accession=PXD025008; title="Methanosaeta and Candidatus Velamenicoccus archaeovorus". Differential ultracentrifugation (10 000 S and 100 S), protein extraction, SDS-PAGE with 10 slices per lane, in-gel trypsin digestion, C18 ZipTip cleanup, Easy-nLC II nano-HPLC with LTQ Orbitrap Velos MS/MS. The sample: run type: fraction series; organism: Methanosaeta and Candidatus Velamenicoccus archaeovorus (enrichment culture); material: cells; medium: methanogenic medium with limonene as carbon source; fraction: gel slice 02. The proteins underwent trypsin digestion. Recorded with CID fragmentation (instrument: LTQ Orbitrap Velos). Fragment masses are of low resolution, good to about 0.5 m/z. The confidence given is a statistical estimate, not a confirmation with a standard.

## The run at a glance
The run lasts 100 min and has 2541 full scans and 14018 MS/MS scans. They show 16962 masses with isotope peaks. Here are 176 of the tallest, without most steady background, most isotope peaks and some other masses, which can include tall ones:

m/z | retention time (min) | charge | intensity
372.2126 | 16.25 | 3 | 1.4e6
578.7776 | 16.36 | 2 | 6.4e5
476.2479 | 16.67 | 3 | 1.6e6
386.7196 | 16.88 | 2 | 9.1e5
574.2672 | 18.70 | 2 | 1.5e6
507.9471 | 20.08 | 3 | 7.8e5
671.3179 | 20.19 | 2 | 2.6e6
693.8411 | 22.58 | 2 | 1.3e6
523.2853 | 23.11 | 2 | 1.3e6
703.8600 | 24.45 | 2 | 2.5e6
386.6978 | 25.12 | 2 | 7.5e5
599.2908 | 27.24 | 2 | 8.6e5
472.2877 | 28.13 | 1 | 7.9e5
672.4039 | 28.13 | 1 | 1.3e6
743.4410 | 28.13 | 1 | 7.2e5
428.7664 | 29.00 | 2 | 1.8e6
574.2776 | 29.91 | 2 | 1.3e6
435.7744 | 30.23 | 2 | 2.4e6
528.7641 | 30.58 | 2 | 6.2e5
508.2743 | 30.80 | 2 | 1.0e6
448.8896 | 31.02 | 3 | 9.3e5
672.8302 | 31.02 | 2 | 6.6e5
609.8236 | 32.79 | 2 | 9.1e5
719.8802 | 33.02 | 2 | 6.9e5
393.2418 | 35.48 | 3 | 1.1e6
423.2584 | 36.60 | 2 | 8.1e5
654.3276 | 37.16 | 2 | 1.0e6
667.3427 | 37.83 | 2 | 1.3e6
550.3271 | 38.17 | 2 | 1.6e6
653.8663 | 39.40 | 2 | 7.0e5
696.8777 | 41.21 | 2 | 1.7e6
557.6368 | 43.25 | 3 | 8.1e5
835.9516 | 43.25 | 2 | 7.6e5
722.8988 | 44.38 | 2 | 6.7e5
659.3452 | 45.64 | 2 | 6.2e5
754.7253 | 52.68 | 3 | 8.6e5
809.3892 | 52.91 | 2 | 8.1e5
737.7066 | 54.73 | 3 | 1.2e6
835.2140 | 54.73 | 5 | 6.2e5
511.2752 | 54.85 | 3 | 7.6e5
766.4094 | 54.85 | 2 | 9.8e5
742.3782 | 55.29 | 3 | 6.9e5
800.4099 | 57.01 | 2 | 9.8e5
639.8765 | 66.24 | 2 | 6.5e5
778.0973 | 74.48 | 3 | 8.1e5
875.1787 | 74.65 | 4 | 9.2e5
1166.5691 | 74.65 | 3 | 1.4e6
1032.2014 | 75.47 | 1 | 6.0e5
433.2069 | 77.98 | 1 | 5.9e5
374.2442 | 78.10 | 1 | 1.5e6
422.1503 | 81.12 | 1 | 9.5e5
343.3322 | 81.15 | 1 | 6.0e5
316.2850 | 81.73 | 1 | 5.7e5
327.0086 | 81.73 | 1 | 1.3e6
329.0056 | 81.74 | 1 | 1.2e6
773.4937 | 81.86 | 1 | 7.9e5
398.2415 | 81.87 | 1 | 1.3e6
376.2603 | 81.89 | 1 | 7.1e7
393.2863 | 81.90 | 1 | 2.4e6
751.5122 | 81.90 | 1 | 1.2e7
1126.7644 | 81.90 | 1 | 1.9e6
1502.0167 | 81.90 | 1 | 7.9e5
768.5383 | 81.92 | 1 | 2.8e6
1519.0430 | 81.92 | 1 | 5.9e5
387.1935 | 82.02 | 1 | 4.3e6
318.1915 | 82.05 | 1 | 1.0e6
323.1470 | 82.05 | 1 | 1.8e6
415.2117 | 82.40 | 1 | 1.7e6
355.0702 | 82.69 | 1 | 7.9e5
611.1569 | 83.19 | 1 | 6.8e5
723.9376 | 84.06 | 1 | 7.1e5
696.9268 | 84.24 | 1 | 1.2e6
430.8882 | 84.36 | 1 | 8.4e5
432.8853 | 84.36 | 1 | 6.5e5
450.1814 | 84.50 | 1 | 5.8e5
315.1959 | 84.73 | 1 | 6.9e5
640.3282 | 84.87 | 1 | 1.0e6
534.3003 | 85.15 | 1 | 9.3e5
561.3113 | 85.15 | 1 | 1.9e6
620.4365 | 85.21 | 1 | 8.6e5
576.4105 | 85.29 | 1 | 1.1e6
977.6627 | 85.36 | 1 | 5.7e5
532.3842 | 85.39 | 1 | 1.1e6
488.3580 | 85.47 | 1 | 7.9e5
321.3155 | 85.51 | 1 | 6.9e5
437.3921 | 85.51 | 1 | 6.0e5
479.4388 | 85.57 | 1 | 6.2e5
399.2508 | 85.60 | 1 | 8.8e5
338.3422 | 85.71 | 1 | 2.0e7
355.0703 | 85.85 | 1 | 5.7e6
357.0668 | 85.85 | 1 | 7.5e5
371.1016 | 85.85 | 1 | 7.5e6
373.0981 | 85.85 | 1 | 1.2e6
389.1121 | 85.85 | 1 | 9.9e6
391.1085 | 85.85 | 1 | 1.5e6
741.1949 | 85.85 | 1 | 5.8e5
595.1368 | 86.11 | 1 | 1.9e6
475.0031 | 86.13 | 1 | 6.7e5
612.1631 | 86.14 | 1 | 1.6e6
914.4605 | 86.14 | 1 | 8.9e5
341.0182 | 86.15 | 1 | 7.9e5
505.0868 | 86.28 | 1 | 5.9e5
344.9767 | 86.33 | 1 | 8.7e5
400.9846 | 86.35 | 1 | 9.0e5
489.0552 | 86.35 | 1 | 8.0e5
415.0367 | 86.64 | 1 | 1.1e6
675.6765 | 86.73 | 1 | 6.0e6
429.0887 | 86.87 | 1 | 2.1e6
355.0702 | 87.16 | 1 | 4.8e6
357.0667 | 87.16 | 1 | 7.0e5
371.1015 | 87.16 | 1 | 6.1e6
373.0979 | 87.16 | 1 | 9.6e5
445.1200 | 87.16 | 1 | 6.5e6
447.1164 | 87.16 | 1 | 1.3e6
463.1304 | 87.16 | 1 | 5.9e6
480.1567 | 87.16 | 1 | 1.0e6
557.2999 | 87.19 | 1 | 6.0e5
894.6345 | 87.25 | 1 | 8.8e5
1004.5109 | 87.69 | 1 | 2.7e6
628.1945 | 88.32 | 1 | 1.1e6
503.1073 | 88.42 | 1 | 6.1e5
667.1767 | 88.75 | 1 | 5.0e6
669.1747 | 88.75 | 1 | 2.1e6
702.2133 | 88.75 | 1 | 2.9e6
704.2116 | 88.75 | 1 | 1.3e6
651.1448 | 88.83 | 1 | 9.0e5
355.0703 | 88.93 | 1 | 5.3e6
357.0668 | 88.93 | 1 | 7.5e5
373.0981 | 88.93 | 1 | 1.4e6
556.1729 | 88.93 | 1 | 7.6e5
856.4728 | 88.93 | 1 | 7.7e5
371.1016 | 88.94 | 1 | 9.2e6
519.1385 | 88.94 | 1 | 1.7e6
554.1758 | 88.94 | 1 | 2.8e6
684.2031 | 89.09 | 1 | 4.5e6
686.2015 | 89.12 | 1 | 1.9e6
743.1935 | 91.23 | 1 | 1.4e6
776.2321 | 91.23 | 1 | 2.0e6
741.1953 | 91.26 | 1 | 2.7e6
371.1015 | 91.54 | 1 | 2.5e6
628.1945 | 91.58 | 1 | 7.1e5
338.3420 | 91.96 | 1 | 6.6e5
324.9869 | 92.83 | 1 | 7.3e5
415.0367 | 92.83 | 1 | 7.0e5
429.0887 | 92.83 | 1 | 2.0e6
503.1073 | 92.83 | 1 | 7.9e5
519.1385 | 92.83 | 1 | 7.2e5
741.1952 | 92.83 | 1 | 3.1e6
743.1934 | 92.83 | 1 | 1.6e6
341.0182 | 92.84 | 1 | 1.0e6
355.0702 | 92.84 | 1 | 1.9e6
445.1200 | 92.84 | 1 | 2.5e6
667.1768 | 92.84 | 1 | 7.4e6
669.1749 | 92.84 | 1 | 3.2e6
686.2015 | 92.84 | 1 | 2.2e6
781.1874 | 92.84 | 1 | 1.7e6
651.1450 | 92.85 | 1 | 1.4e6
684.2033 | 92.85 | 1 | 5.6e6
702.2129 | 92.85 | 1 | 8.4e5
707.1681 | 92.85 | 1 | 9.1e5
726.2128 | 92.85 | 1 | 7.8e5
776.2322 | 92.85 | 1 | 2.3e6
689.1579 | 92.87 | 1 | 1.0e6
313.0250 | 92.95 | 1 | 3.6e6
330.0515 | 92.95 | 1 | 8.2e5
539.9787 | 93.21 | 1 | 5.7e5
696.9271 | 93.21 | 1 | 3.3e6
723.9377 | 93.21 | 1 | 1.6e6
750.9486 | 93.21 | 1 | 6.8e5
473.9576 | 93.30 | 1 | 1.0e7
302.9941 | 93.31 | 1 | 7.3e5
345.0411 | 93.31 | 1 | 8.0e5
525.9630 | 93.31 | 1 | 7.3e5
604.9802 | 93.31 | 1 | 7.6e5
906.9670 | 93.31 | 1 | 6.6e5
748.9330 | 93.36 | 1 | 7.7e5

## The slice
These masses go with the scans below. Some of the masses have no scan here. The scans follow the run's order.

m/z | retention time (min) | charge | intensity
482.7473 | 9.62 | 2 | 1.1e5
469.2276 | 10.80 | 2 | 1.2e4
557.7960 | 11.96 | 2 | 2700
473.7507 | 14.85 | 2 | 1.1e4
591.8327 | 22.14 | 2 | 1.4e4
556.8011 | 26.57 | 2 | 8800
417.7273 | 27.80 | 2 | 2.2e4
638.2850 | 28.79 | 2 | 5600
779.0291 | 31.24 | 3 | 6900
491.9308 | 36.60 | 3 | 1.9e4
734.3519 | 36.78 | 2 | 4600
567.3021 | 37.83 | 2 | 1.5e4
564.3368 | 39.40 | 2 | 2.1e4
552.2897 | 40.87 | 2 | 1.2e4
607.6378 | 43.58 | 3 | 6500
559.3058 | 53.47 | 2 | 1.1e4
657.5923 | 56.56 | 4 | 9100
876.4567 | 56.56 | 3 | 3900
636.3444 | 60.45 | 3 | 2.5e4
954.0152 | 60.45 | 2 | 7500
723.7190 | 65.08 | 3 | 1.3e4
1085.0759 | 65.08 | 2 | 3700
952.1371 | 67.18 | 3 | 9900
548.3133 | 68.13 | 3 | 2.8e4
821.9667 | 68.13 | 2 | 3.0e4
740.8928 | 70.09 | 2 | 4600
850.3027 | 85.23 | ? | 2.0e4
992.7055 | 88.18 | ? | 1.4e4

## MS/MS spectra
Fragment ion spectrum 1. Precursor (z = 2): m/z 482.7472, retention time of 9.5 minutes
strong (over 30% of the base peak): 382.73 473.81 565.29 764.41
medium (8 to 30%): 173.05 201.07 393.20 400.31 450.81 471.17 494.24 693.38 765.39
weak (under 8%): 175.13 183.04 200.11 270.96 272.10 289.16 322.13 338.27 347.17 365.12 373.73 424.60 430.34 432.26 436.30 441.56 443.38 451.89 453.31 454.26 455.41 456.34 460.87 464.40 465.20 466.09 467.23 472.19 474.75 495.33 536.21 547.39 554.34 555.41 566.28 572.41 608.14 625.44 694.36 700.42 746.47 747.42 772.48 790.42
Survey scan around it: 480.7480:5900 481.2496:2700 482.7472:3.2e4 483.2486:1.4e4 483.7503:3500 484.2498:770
Match: TVAQATAM(+15.99)R, 0.99
Labelled peaks: 322.13 = y2+, 393.20 = y3+, 494.24 = y4+, 565.29 = y5+, 693.38 = y6+, 347.17 = y6++, 764.41 = y7+, 382.73 = y7++, 432.26 = y8++, 201.07 = b2+, 272.10 = b3+, 400.31 = b4+, 471.17 = b5+, 572.41 = b6+, 790.42 = b8+, 746.47 = y7-H2O+, 747.42 = y7-NH3+, 453.31 = b5-H2O+, 554.34 = b6-H2O+, 173.05 = a2+, 473.81 = parent-H2O++, 472.19 = b5+ isotope, 495.33 = y4+ isotope, 566.28 = y5+ isotope, 694.36 = y6+ isotope, 765.39 = y7+ isotope

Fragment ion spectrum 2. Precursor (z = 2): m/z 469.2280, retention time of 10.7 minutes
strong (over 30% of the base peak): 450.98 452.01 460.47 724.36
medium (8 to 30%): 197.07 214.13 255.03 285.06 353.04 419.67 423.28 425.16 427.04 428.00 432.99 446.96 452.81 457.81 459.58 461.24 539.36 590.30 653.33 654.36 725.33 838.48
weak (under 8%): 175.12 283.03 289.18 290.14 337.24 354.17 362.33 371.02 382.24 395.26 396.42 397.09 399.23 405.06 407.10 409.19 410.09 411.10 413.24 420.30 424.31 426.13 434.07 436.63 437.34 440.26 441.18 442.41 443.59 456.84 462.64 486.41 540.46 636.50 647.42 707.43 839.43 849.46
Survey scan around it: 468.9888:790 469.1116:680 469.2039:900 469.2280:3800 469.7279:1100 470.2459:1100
Match: VNANSYNR, 0.99
Labelled peaks: 175.12 = y1+, 289.18 = y2+, 452.01 = y3+, 539.36 = y4+, 653.33 = y5+, 724.36 = y6+, 838.48 = y7+, 419.67 = y7++, 214.13 = b2+, 285.06 = b3+, 399.23 = b4+, 486.41 = b5+, 707.43 = y6-NH3+, 197.07 = b2-NH3+, 382.24 = b4-NH3+, 460.47 = parent-H2O++, 540.46 = y4+ isotope, 654.36 = y5+ isotope, 725.33 = y6+ isotope, 839.43 = y7+ isotope

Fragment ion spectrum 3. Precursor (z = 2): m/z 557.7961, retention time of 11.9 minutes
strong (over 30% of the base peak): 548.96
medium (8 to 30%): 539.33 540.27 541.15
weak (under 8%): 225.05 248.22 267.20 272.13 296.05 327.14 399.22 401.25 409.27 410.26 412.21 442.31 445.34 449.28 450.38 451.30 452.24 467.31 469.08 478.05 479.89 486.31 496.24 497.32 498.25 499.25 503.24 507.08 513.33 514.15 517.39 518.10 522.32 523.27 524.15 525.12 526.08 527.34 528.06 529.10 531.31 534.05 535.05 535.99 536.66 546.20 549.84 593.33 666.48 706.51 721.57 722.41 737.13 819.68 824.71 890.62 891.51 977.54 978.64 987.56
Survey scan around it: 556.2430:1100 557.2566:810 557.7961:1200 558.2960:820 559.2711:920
Match: HSAILGSTGSGK, 0.99
Labelled peaks: 593.33 = y7+, 706.51 = y8+, 819.68 = y9+, 890.62 = y10+, 977.54 = y11+, 225.05 = b2+, 409.27 = b4+, 522.32 = b5+, 548.96 = parent-H2O++, 891.51 = y10+ isotope, 978.64 = y11+ isotope

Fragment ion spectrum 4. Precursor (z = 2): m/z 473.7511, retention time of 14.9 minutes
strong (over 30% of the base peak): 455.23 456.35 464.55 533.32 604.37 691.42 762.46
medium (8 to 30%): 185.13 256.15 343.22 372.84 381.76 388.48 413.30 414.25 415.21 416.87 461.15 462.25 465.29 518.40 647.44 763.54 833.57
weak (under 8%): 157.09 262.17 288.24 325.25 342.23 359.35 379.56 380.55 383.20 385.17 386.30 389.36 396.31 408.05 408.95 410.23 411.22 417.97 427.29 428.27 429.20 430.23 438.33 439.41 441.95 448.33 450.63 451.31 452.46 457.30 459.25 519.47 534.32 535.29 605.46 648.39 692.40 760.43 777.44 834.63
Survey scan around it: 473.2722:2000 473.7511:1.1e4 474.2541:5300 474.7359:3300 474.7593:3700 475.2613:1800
Match: IAASADGVSR, 0.99
Labelled peaks: 262.17 = y2+, 533.32 = y5+, 604.37 = y6+, 691.42 = y7+, 762.46 = y8+, 381.76 = y8++, 833.57 = y9+, 185.13 = b2+, 256.15 = b3+, 343.22 = b4+, 414.25 = b5+, 372.84 = y8-H2O++, 325.25 = b4-H2O+, 396.31 = b5-H2O+, 386.30 = a5+, 464.55 = parent-H2O++, 534.32 = y5+ isotope, 605.46 = y6+ isotope, 692.40 = y7+ isotope, 763.54 = y8+ isotope, 834.63 = y9+ isotope

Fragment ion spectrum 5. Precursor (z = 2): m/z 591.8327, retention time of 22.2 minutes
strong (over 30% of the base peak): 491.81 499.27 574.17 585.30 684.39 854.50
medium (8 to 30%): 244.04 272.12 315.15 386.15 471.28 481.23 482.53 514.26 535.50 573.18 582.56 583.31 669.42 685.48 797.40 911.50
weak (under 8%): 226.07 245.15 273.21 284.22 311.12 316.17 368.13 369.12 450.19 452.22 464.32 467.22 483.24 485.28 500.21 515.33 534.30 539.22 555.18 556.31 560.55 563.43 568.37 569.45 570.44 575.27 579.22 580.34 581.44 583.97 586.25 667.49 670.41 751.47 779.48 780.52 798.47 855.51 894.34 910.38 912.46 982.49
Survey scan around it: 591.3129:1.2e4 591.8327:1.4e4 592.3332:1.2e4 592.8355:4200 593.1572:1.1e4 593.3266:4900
Match: ISQGIVAQNPR, 0.99
Labelled peaks: 272.12 = y2+, 514.26 = y4+, 585.30 = y5+, 684.39 = y6+, 854.50 = y8+, 982.49 = y9+, 491.81 = y9++, 535.50 = y10++, 499.27 = b5+, 669.42 = b7+, 911.50 = b9+, 311.12 = b3-H2O+, 481.23 = b5-H2O+, 580.34 = b6-H2O+, 471.28 = a5+, 386.15 = y3+ or b4+, 797.40 = y7+ or b8+, 500.21 = b5+ isotope, 515.33 = y4+ isotope, 586.25 = y5+ isotope, 670.41 = b7+ isotope, 685.48 = y6+ isotope, 855.51 = y8+ isotope, 912.46 = b9+ isotope

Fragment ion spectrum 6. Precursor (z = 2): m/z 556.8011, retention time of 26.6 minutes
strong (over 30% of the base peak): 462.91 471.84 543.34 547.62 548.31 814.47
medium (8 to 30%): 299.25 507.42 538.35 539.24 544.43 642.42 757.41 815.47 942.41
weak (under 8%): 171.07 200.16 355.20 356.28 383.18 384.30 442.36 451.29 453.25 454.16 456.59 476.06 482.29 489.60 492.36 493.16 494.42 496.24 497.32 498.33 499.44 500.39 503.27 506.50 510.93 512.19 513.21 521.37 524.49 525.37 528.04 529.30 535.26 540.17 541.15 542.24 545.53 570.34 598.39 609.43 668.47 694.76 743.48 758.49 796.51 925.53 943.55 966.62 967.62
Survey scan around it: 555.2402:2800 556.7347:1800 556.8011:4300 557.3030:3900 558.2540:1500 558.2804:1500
Match: VAQGDVPEGLK, 0.99
Labelled peaks: 543.34 = y5+, 642.42 = y6+, 757.41 = y7+, 814.47 = y8+, 942.41 = y9+, 471.84 = y9++, 507.42 = y10++, 171.07 = b2+, 299.25 = b3+, 356.28 = b4+, 570.34 = b6+, 966.62 = b10+, 525.37 = y5-H2O+, 925.53 = y9-NH3+, 462.91 = y9-H2O++, 453.25 = b5-H2O+, 547.62 = parent-H2O++, 544.43 = y5+ isotope, 758.49 = y7+ isotope, 815.47 = y8+ isotope, 943.55 = y9+ isotope, 967.62 = b10+ isotope

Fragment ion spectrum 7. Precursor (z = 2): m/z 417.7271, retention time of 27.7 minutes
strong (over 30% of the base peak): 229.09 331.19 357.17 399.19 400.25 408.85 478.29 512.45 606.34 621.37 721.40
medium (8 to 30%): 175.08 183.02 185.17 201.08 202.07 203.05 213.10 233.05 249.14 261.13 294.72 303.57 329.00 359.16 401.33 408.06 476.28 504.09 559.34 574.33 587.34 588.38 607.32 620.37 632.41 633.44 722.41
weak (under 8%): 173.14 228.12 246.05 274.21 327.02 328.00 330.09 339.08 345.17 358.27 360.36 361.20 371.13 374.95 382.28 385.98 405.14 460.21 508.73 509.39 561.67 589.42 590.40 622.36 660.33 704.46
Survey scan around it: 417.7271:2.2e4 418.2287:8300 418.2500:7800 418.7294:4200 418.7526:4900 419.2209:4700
Match: IDQFGVR, 0.99
Labelled peaks: 175.08 = y1+, 274.21 = y2+, 331.19 = y3+, 478.29 = y4+, 606.34 = y5+, 721.40 = y6+, 361.20 = y6++, 229.09 = b2+, 357.17 = b3+, 660.33 = b6+, 460.21 = y4-H2O+, 339.08 = b3-H2O+, 201.08 = a2+, 476.28 = a4+, 408.85 = parent-H2O++, 358.27 = b3+ isotope, 607.32 = y5+ isotope, 722.41 = y6+ isotope

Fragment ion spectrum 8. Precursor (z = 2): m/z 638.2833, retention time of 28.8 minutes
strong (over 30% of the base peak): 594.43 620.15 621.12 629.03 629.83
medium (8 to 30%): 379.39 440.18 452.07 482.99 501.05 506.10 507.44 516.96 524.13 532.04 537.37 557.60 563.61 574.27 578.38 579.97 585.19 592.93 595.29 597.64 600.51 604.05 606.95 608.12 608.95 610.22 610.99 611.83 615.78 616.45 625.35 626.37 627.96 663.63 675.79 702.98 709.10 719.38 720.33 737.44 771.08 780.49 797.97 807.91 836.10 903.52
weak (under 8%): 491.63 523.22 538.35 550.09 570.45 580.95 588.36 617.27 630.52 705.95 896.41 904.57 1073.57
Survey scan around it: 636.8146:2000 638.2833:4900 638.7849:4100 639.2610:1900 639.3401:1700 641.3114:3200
Match: no peptide assigned

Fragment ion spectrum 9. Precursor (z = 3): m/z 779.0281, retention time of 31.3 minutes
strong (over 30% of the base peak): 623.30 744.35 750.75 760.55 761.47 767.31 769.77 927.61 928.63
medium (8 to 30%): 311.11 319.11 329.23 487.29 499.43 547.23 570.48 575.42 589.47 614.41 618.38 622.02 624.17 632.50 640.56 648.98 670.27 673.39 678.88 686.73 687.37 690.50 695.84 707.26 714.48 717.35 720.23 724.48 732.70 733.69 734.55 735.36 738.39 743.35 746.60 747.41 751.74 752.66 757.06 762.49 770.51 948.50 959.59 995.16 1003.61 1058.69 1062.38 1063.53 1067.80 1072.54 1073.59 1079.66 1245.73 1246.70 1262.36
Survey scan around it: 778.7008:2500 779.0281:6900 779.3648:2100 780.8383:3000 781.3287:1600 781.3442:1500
Match: unknown

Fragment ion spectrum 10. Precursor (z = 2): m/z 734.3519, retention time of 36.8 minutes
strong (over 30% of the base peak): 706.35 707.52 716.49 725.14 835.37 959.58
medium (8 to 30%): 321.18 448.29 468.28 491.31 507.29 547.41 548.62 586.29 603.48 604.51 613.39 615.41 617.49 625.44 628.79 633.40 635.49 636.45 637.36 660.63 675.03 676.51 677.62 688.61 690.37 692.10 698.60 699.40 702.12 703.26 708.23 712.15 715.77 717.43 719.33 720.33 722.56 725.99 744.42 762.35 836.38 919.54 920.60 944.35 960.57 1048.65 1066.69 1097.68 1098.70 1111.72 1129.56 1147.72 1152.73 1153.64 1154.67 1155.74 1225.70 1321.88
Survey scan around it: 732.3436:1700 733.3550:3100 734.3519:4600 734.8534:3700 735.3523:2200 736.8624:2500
Match: ELQDFEAQSVSSK, 0.99
Labelled peaks: 321.18 = y3+, 507.29 = y5+, 635.49 = y6+, 706.35 = y7+, 835.37 = y8+, 1097.68 = y10+, 1225.70 = y11+, 613.39 = y11++, 633.40 = b5+, 762.35 = b6+, 1048.65 = b9+, 1147.72 = b10+, 468.28 = b4-H2O+, 615.41 = b5-H2O+, 744.42 = b6-H2O+, 944.35 = b8-NH3+, 1129.56 = b10-H2O+, 725.14 = parent-H2O++, 836.38 = y8+ isotope, 1098.70 = y10+ isotope

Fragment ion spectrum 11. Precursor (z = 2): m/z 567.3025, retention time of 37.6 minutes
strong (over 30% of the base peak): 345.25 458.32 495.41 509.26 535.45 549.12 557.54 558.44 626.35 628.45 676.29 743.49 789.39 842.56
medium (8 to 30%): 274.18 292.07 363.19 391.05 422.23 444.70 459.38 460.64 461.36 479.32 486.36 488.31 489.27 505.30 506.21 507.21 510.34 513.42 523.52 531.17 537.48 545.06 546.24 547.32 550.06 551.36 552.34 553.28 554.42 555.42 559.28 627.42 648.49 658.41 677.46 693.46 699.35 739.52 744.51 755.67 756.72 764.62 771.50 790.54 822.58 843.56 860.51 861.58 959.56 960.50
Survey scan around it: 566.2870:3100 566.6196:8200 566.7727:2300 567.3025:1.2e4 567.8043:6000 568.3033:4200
Match: SGM(+15.99)VDAVLAVR, 0.99
Labelled peaks: 274.18 = y2+, 345.25 = y3+, 458.32 = y4+, 557.54 = y5+, 628.45 = y6+, 743.49 = y7+, 842.56 = y8+, 495.41 = y9++, 292.07 = b3+, 391.05 = b4+, 506.21 = b5+, 676.29 = b7+, 789.39 = b8+, 860.51 = b9+, 959.56 = b10+, 363.19 = a4+, 558.44 = parent-H2O++, 459.38 = y4+ isotope, 677.46 = b7+ isotope, 744.51 = y7+ isotope, 790.54 = b8+ isotope, 843.56 = y8+ isotope, 861.58 = b9+ isotope, 960.50 = b10+ isotope

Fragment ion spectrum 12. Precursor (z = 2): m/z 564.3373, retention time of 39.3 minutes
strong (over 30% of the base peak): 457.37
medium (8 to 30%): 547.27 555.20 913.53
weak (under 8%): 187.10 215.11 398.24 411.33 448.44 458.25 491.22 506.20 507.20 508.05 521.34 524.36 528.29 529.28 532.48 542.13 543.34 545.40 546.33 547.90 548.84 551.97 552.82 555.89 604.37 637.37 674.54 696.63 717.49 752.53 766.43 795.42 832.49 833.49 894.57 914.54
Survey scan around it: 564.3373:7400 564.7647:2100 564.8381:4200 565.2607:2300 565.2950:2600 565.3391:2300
Match: LTPVLLEQSK, 0.99
Labelled peaks: 491.22 = y4+, 604.37 = y5+, 717.49 = y6+, 913.53 = y8+, 457.37 = y8++, 215.11 = b2+, 524.36 = b5+, 637.37 = b6+, 766.43 = b7+, 448.44 = y8-H2O++, 555.20 = parent-H2O++, 914.54 = y8+ isotope

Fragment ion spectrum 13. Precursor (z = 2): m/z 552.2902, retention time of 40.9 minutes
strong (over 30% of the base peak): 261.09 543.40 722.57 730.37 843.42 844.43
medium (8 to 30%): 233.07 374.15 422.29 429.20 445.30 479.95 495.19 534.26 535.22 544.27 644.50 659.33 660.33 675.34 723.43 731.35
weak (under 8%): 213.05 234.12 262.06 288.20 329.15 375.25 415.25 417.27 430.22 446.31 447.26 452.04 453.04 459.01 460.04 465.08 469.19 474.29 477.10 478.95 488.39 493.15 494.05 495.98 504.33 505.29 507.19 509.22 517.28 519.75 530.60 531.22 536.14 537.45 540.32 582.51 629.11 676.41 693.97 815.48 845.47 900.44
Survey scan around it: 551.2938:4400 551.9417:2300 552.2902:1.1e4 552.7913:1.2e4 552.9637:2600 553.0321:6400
Match: FLLADDPGAGK, 0.99
Labelled peaks: 429.20 = y5+, 544.27 = y6+, 659.33 = y7+, 730.37 = y8+, 843.42 = y9+, 422.29 = y9++, 261.09 = b2+, 374.15 = b3+, 445.30 = b4+, 675.34 = b6+, 900.44 = b9+, 233.07 = a2+, 417.27 = a4+, 543.40 = parent-H2O++, 375.25 = b3+ isotope, 430.22 = y5+ isotope, 446.31 = b4+ isotope, 660.33 = y7+ isotope, 676.41 = b6+ isotope, 731.35 = y8+ isotope, 844.43 = y9+ isotope

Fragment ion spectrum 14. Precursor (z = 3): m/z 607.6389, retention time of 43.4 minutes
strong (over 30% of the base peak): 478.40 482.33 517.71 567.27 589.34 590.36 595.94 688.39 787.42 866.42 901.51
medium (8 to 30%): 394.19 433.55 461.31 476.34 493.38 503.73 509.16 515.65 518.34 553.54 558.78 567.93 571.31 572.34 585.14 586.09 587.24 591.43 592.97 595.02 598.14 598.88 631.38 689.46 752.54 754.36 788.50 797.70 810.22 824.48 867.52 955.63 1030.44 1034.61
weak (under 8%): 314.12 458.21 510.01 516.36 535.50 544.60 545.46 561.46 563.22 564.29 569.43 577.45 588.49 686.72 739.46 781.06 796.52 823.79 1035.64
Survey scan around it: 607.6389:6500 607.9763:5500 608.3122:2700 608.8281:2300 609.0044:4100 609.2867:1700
Match: RSDVFFNPAVGDQNVR, 0.99
Labelled peaks: 516.36 = y4+, 631.38 = y5+, 688.39 = y6+, 787.42 = y7+, 955.63 = y9+, 478.40 = y9++, 535.50 = y10++, 458.21 = b4+, 752.54 = b6+, 866.42 = b7+, 482.33 = b8++, 1034.61 = b9+, 517.71 = b9++, 567.27 = b10++, 595.94 = b11++, 577.45 = a5+, 689.46 = y6+ isotope, 788.50 = y7+ isotope, 867.52 = b7+ isotope, 1035.64 = b9+ isotope

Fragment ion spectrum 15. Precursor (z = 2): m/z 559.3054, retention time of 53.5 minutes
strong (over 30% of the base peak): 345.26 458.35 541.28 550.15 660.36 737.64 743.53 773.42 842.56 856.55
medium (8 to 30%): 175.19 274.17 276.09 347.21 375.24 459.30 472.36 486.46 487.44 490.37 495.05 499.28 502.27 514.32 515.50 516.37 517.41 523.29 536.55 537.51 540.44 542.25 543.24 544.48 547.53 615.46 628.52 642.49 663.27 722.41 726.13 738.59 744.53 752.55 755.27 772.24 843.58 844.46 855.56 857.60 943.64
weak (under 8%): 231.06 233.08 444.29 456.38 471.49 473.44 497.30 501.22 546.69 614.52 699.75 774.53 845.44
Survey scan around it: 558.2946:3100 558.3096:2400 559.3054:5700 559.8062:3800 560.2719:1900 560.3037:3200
Compared with scan 11, this peptide measures about 15.99 Da lighter. Recurring here: scan 11's y2+, y3+, y4+, y6+, y7+ and y8+. Shifted by that mass: scan 11's b3+ to 276.09, b4+ to 375.24, b5+ to 490.37, b7+ to 660.36, b8+ to 773.42.
Match: SGMVDAVLAVR, 0.99
Labelled peaks: 175.19 = y1+, 274.17 = y2+, 345.26 = y3+, 458.35 = y4+, 628.52 = y6+, 743.53 = y7+, 842.56 = y8+, 487.44 = y9++, 276.09 = b3+, 375.24 = b4+, 490.37 = b5+, 660.36 = b7+, 773.42 = b8+, 844.46 = b9+, 943.64 = b10+, 540.44 = y5-NH3+, 347.21 = a4+, 550.15 = parent-H2O++, 459.30 = y4+ isotope, 744.53 = y7+ isotope, 774.53 = b8+ isotope, 843.58 = y8+ isotope, 845.44 = b9+ isotope

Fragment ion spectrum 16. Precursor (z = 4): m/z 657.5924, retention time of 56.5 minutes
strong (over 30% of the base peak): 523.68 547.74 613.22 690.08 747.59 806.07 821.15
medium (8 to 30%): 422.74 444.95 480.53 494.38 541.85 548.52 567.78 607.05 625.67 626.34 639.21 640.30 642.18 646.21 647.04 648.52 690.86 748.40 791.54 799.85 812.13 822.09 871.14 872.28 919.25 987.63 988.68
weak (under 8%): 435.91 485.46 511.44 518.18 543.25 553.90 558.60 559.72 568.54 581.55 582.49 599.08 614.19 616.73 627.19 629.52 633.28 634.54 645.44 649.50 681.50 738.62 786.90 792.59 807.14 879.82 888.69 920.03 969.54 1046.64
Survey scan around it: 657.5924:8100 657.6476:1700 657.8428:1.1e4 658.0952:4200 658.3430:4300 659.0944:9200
Match: VLGLHVATPVFDGASENEVKEM(+15.99)LR, 0.99
Labelled peaks: 690.08 = y12++, 747.59 = y13++, 821.15 = y14++, 547.74 = y14+++, 613.22 = y16+++, 806.07 = y22+++, 888.69 = b9+, 444.95 = b9++, 987.63 = b10+, 494.38 = b10++, 567.78 = b11++, 625.67 = b12++, 791.54 = y6+ or b8+, 919.25 = y16++ or b18++, 988.68 = b10+ isotope

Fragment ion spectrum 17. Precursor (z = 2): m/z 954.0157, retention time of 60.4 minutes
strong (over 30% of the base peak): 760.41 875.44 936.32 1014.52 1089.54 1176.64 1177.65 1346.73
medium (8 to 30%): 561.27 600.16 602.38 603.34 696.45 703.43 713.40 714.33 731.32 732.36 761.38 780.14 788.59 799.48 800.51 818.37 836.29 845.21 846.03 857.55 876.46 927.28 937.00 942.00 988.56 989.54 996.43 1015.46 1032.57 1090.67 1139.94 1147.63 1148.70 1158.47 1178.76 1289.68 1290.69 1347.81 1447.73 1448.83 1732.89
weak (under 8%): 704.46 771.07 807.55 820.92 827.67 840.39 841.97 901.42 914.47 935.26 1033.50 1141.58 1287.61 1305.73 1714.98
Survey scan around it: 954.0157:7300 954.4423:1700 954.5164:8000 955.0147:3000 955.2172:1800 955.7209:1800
Match: AFIQTGISTIDGTNTLVR, 0.99
Labelled peaks: 602.38 = y5+, 703.43 = y6+, 760.41 = y7+, 875.44 = y8+, 988.56 = y9+, 1089.54 = y10+, 1176.64 = y11+, 1289.68 = y12+, 1346.73 = y13+, 1447.73 = y14+, 788.59 = y15++, 845.21 = y16++, 561.27 = b5+, 731.32 = b7+, 818.37 = b8+, 1032.57 = b10+, 1147.63 = b11+, 1305.73 = b13+, 1732.89 = b17+, 713.40 = b7-H2O+, 800.51 = b8-H2O+, 901.42 = b9-H2O+, 1014.52 = b10-H2O+, 1287.61 = b13-H2O+, 1714.98 = b17-H2O+, 603.34 = y5+ isotope, 704.46 = y6+ isotope, 732.36 = b7+ isotope, 761.38 = y7+ isotope, 876.46 = y8+ isotope, 989.54 = y9+ isotope, 1015.46 = b10-H2O+ isotope, 1033.50 = b10+ isotope, 1090.67 = y10+ isotope, 1148.70 = b11+ isotope, 1177.65 = y11+ isotope, 1290.69 = y12+ isotope, 1347.81 = y13+ isotope, 1448.83 = y14+ isotope

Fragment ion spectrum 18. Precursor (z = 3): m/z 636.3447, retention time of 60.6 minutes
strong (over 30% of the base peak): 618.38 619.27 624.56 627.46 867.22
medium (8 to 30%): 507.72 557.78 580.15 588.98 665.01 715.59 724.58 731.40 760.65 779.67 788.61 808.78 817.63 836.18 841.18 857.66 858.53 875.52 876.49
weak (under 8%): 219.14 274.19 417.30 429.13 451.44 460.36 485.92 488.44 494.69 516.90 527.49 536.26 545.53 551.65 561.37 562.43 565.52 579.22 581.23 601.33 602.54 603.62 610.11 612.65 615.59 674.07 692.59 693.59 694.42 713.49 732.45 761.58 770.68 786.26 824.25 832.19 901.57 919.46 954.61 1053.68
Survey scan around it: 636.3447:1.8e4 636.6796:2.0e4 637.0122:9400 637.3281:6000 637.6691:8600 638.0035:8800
Same neutral mass as scan 17, in a different charge state and at about the same time. The peaks in common include that scan's b5+, b7+, y5+, y7+, y8+ and y15++.
Match: AFIQTGISTIDGTNTLVR, 0.99
Labelled peaks: 274.19 = y2+, 488.44 = y4+, 602.54 = y5+, 760.65 = y7+, 875.52 = y8+, 545.53 = y10++, 588.98 = y11++, 674.07 = y13++, 724.58 = y14++, 788.61 = y15++, 219.14 = b2+, 561.37 = b5+, 618.38 = b6+, 731.40 = b7+, 919.46 = b9+, 516.90 = b10++, 817.63 = b16++, 867.22 = b17++, 665.01 = y13-H2O++, 715.59 = y14-H2O++, 779.67 = y15-H2O++, 836.18 = y16-H2O++, 601.33 = b6-NH3+, 713.49 = b7-H2O+, 901.57 = b9-H2O+, 808.78 = b16-H2O++, 732.45 = b7+ isotope, 761.58 = y7+ isotope, 876.49 = y8+ isotope

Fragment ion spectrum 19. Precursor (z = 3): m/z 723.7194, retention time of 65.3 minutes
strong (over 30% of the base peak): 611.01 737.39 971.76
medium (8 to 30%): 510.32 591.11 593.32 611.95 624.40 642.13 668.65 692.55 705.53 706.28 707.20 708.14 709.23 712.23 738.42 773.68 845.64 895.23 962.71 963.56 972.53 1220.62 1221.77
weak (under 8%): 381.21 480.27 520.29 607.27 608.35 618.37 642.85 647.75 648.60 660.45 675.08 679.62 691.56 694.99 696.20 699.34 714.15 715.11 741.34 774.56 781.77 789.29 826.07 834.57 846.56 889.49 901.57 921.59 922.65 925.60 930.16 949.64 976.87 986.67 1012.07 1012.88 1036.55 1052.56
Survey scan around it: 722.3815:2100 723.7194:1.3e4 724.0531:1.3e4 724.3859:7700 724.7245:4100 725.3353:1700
Match: NIPLDAIPDPSDTQVIVYAK, 0.99
Labelled peaks: 381.21 = y3+, 480.27 = y4+, 593.32 = y5+, 692.55 = y6+, 921.59 = y8+, 1036.55 = y9+, 1220.62 = y11+, 611.01 = y11++, 668.65 = y12++, 773.68 = y14++, 971.76 = y18++, 624.40 = b6+, 737.39 = b7+, 834.57 = b8+, 845.64 = b16++, 895.23 = b17++, 1012.07 = b19++, 962.71 = y18-H2O++, 607.27 = b6-NH3+, 738.42 = b7+ isotope, 1221.77 = y11+ isotope

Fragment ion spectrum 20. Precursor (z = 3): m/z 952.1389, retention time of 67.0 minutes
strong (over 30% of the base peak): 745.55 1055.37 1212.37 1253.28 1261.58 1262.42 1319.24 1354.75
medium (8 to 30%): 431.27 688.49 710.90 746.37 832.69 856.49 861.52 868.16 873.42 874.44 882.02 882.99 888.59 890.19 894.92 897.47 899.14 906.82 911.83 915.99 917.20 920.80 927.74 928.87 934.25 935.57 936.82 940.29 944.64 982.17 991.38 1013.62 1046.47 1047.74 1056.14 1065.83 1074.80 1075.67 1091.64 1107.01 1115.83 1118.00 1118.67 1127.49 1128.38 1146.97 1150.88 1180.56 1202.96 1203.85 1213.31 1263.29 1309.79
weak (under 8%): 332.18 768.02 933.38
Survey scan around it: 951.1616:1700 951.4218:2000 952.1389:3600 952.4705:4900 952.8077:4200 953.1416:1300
Match: ARDILM(+15.99)SSATDIDEEVFAQGSGIVNAK selected as M+1, 0.90
Labelled peaks: 332.18 = y3+, 431.27 = y4+, 688.49 = y7+, 745.55 = y8+, 944.64 = y10+, 1091.64 = y11+, 768.02 = b14++, 832.69 = b15++, 882.02 = b16++, 991.38 = b18++, 1055.37 = b19++, 1127.49 = b21++, 1212.37 = b23++, 1261.58 = b24++, 856.49 = y9-NH3+, 1309.79 = b25-H2O++, 933.38 = a9+, 746.37 = y8+ isotope

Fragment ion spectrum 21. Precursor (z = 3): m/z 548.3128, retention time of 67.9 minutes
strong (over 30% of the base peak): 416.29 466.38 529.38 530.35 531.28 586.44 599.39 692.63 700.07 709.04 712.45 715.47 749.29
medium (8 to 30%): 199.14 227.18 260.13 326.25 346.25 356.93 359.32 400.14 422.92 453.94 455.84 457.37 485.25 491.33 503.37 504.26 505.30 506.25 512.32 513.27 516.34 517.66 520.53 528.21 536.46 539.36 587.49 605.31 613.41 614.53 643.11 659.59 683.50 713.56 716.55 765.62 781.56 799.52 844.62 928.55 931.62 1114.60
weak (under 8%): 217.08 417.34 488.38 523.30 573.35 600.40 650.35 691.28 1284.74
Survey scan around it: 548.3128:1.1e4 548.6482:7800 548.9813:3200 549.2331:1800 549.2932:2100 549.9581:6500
Match: ILVSDALSEEGLGVLK, 0.99
Labelled peaks: 260.13 = y2+, 359.32 = y3+, 416.29 = y4+, 529.38 = y5+, 586.44 = y6+, 715.47 = y7+, 844.62 = y8+, 422.92 = y8++, 931.62 = y9+, 466.38 = y9++, 659.59 = y13++, 709.04 = y14++, 765.62 = y15++, 227.18 = b2+, 326.25 = b3+, 528.21 = b5+, 599.39 = b6+, 712.45 = b7+, 356.93 = b7++, 799.52 = b8+, 400.14 = b8++, 928.55 = b9+, 1114.60 = b11+, 614.53 = b12++, 1284.74 = b13+, 643.11 = b13++, 692.63 = b14++, 749.29 = b15++, 457.37 = y9-H2O++, 650.35 = y13-H2O++, 700.07 = y14-H2O++, 455.84 = b9-H2O++, 520.53 = b10-H2O++, 605.31 = b12-H2O++, 683.50 = b14-H2O++, 199.14 = a2+, 417.34 = y4+ isotope, 587.49 = y6+ isotope, 600.40 = b6+ isotope, 713.56 = b7+ isotope, 716.55 = y7+ isotope

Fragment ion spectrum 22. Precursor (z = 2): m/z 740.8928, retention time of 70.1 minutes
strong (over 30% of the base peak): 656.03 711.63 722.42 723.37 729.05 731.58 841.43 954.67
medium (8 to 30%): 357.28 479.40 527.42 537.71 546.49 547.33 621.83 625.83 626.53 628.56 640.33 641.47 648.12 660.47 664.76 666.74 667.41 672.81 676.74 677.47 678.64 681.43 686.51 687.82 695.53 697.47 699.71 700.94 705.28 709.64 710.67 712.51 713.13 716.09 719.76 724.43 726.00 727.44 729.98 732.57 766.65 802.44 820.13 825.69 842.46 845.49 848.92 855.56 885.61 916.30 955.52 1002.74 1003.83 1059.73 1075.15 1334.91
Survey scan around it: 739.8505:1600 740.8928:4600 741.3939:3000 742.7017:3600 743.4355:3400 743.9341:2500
Match: AVADGLLSQFGFQK, 0.99
Labelled peaks: 479.40 = y4+, 626.53 = y5+, 841.43 = y7+, 954.67 = y8+, 656.03 = y12++, 357.28 = b4+, 527.42 = b6+, 640.33 = b7+, 727.44 = b8+, 855.56 = b9+, 1002.74 = b10+, 1059.73 = b11+, 1334.91 = b13+, 731.58 = parent-H2O++, 641.47 = b7+ isotope, 842.46 = y7+ isotope, 955.52 = y8+ isotope, 1003.83 = b10+ isotope

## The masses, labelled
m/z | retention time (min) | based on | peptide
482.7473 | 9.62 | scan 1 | TVAQATAM(+15.99)R
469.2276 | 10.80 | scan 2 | VNANSYNR
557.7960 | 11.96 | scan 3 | HSAILGSTGSGK
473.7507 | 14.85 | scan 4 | IAASADGVSR
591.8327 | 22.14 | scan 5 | ISQGIVAQNPR
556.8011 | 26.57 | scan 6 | VAQGDVPEGLK
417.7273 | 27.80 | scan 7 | IDQFGVR
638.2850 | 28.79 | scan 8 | unknown
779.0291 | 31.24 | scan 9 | unknown
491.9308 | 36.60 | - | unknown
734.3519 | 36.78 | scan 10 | ELQDFEAQSVSSK
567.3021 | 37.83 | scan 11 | SGM(+15.99)VDAVLAVR
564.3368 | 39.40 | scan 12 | LTPVLLEQSK
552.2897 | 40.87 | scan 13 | FLLADDPGAGK
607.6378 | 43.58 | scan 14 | RSDVFFNPAVGDQNVR
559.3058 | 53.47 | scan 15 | SGMVDAVLAVR
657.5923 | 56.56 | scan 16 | VLGLHVATPVFDGASENEVKEM(+15.99)LR
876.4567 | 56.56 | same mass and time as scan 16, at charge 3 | VLGLHVATPVFDGASENEVKEM(+15.99)LR
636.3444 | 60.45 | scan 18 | AFIQTGISTIDGTNTLVR
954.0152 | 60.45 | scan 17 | AFIQTGISTIDGTNTLVR
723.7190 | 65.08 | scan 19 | NIPLDAIPDPSDTQVIVYAK
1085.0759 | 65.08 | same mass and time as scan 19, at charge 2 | NIPLDAIPDPSDTQVIVYAK
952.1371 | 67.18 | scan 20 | ARDILM(+15.99)SSATDIDEEVFAQGSGIVNAK selected as M+1
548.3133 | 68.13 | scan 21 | ILVSDALSEEGLGVLK
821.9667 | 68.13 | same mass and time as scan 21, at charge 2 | ILVSDALSEEGLGVLK
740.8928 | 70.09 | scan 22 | AVADGLLSQFGFQK
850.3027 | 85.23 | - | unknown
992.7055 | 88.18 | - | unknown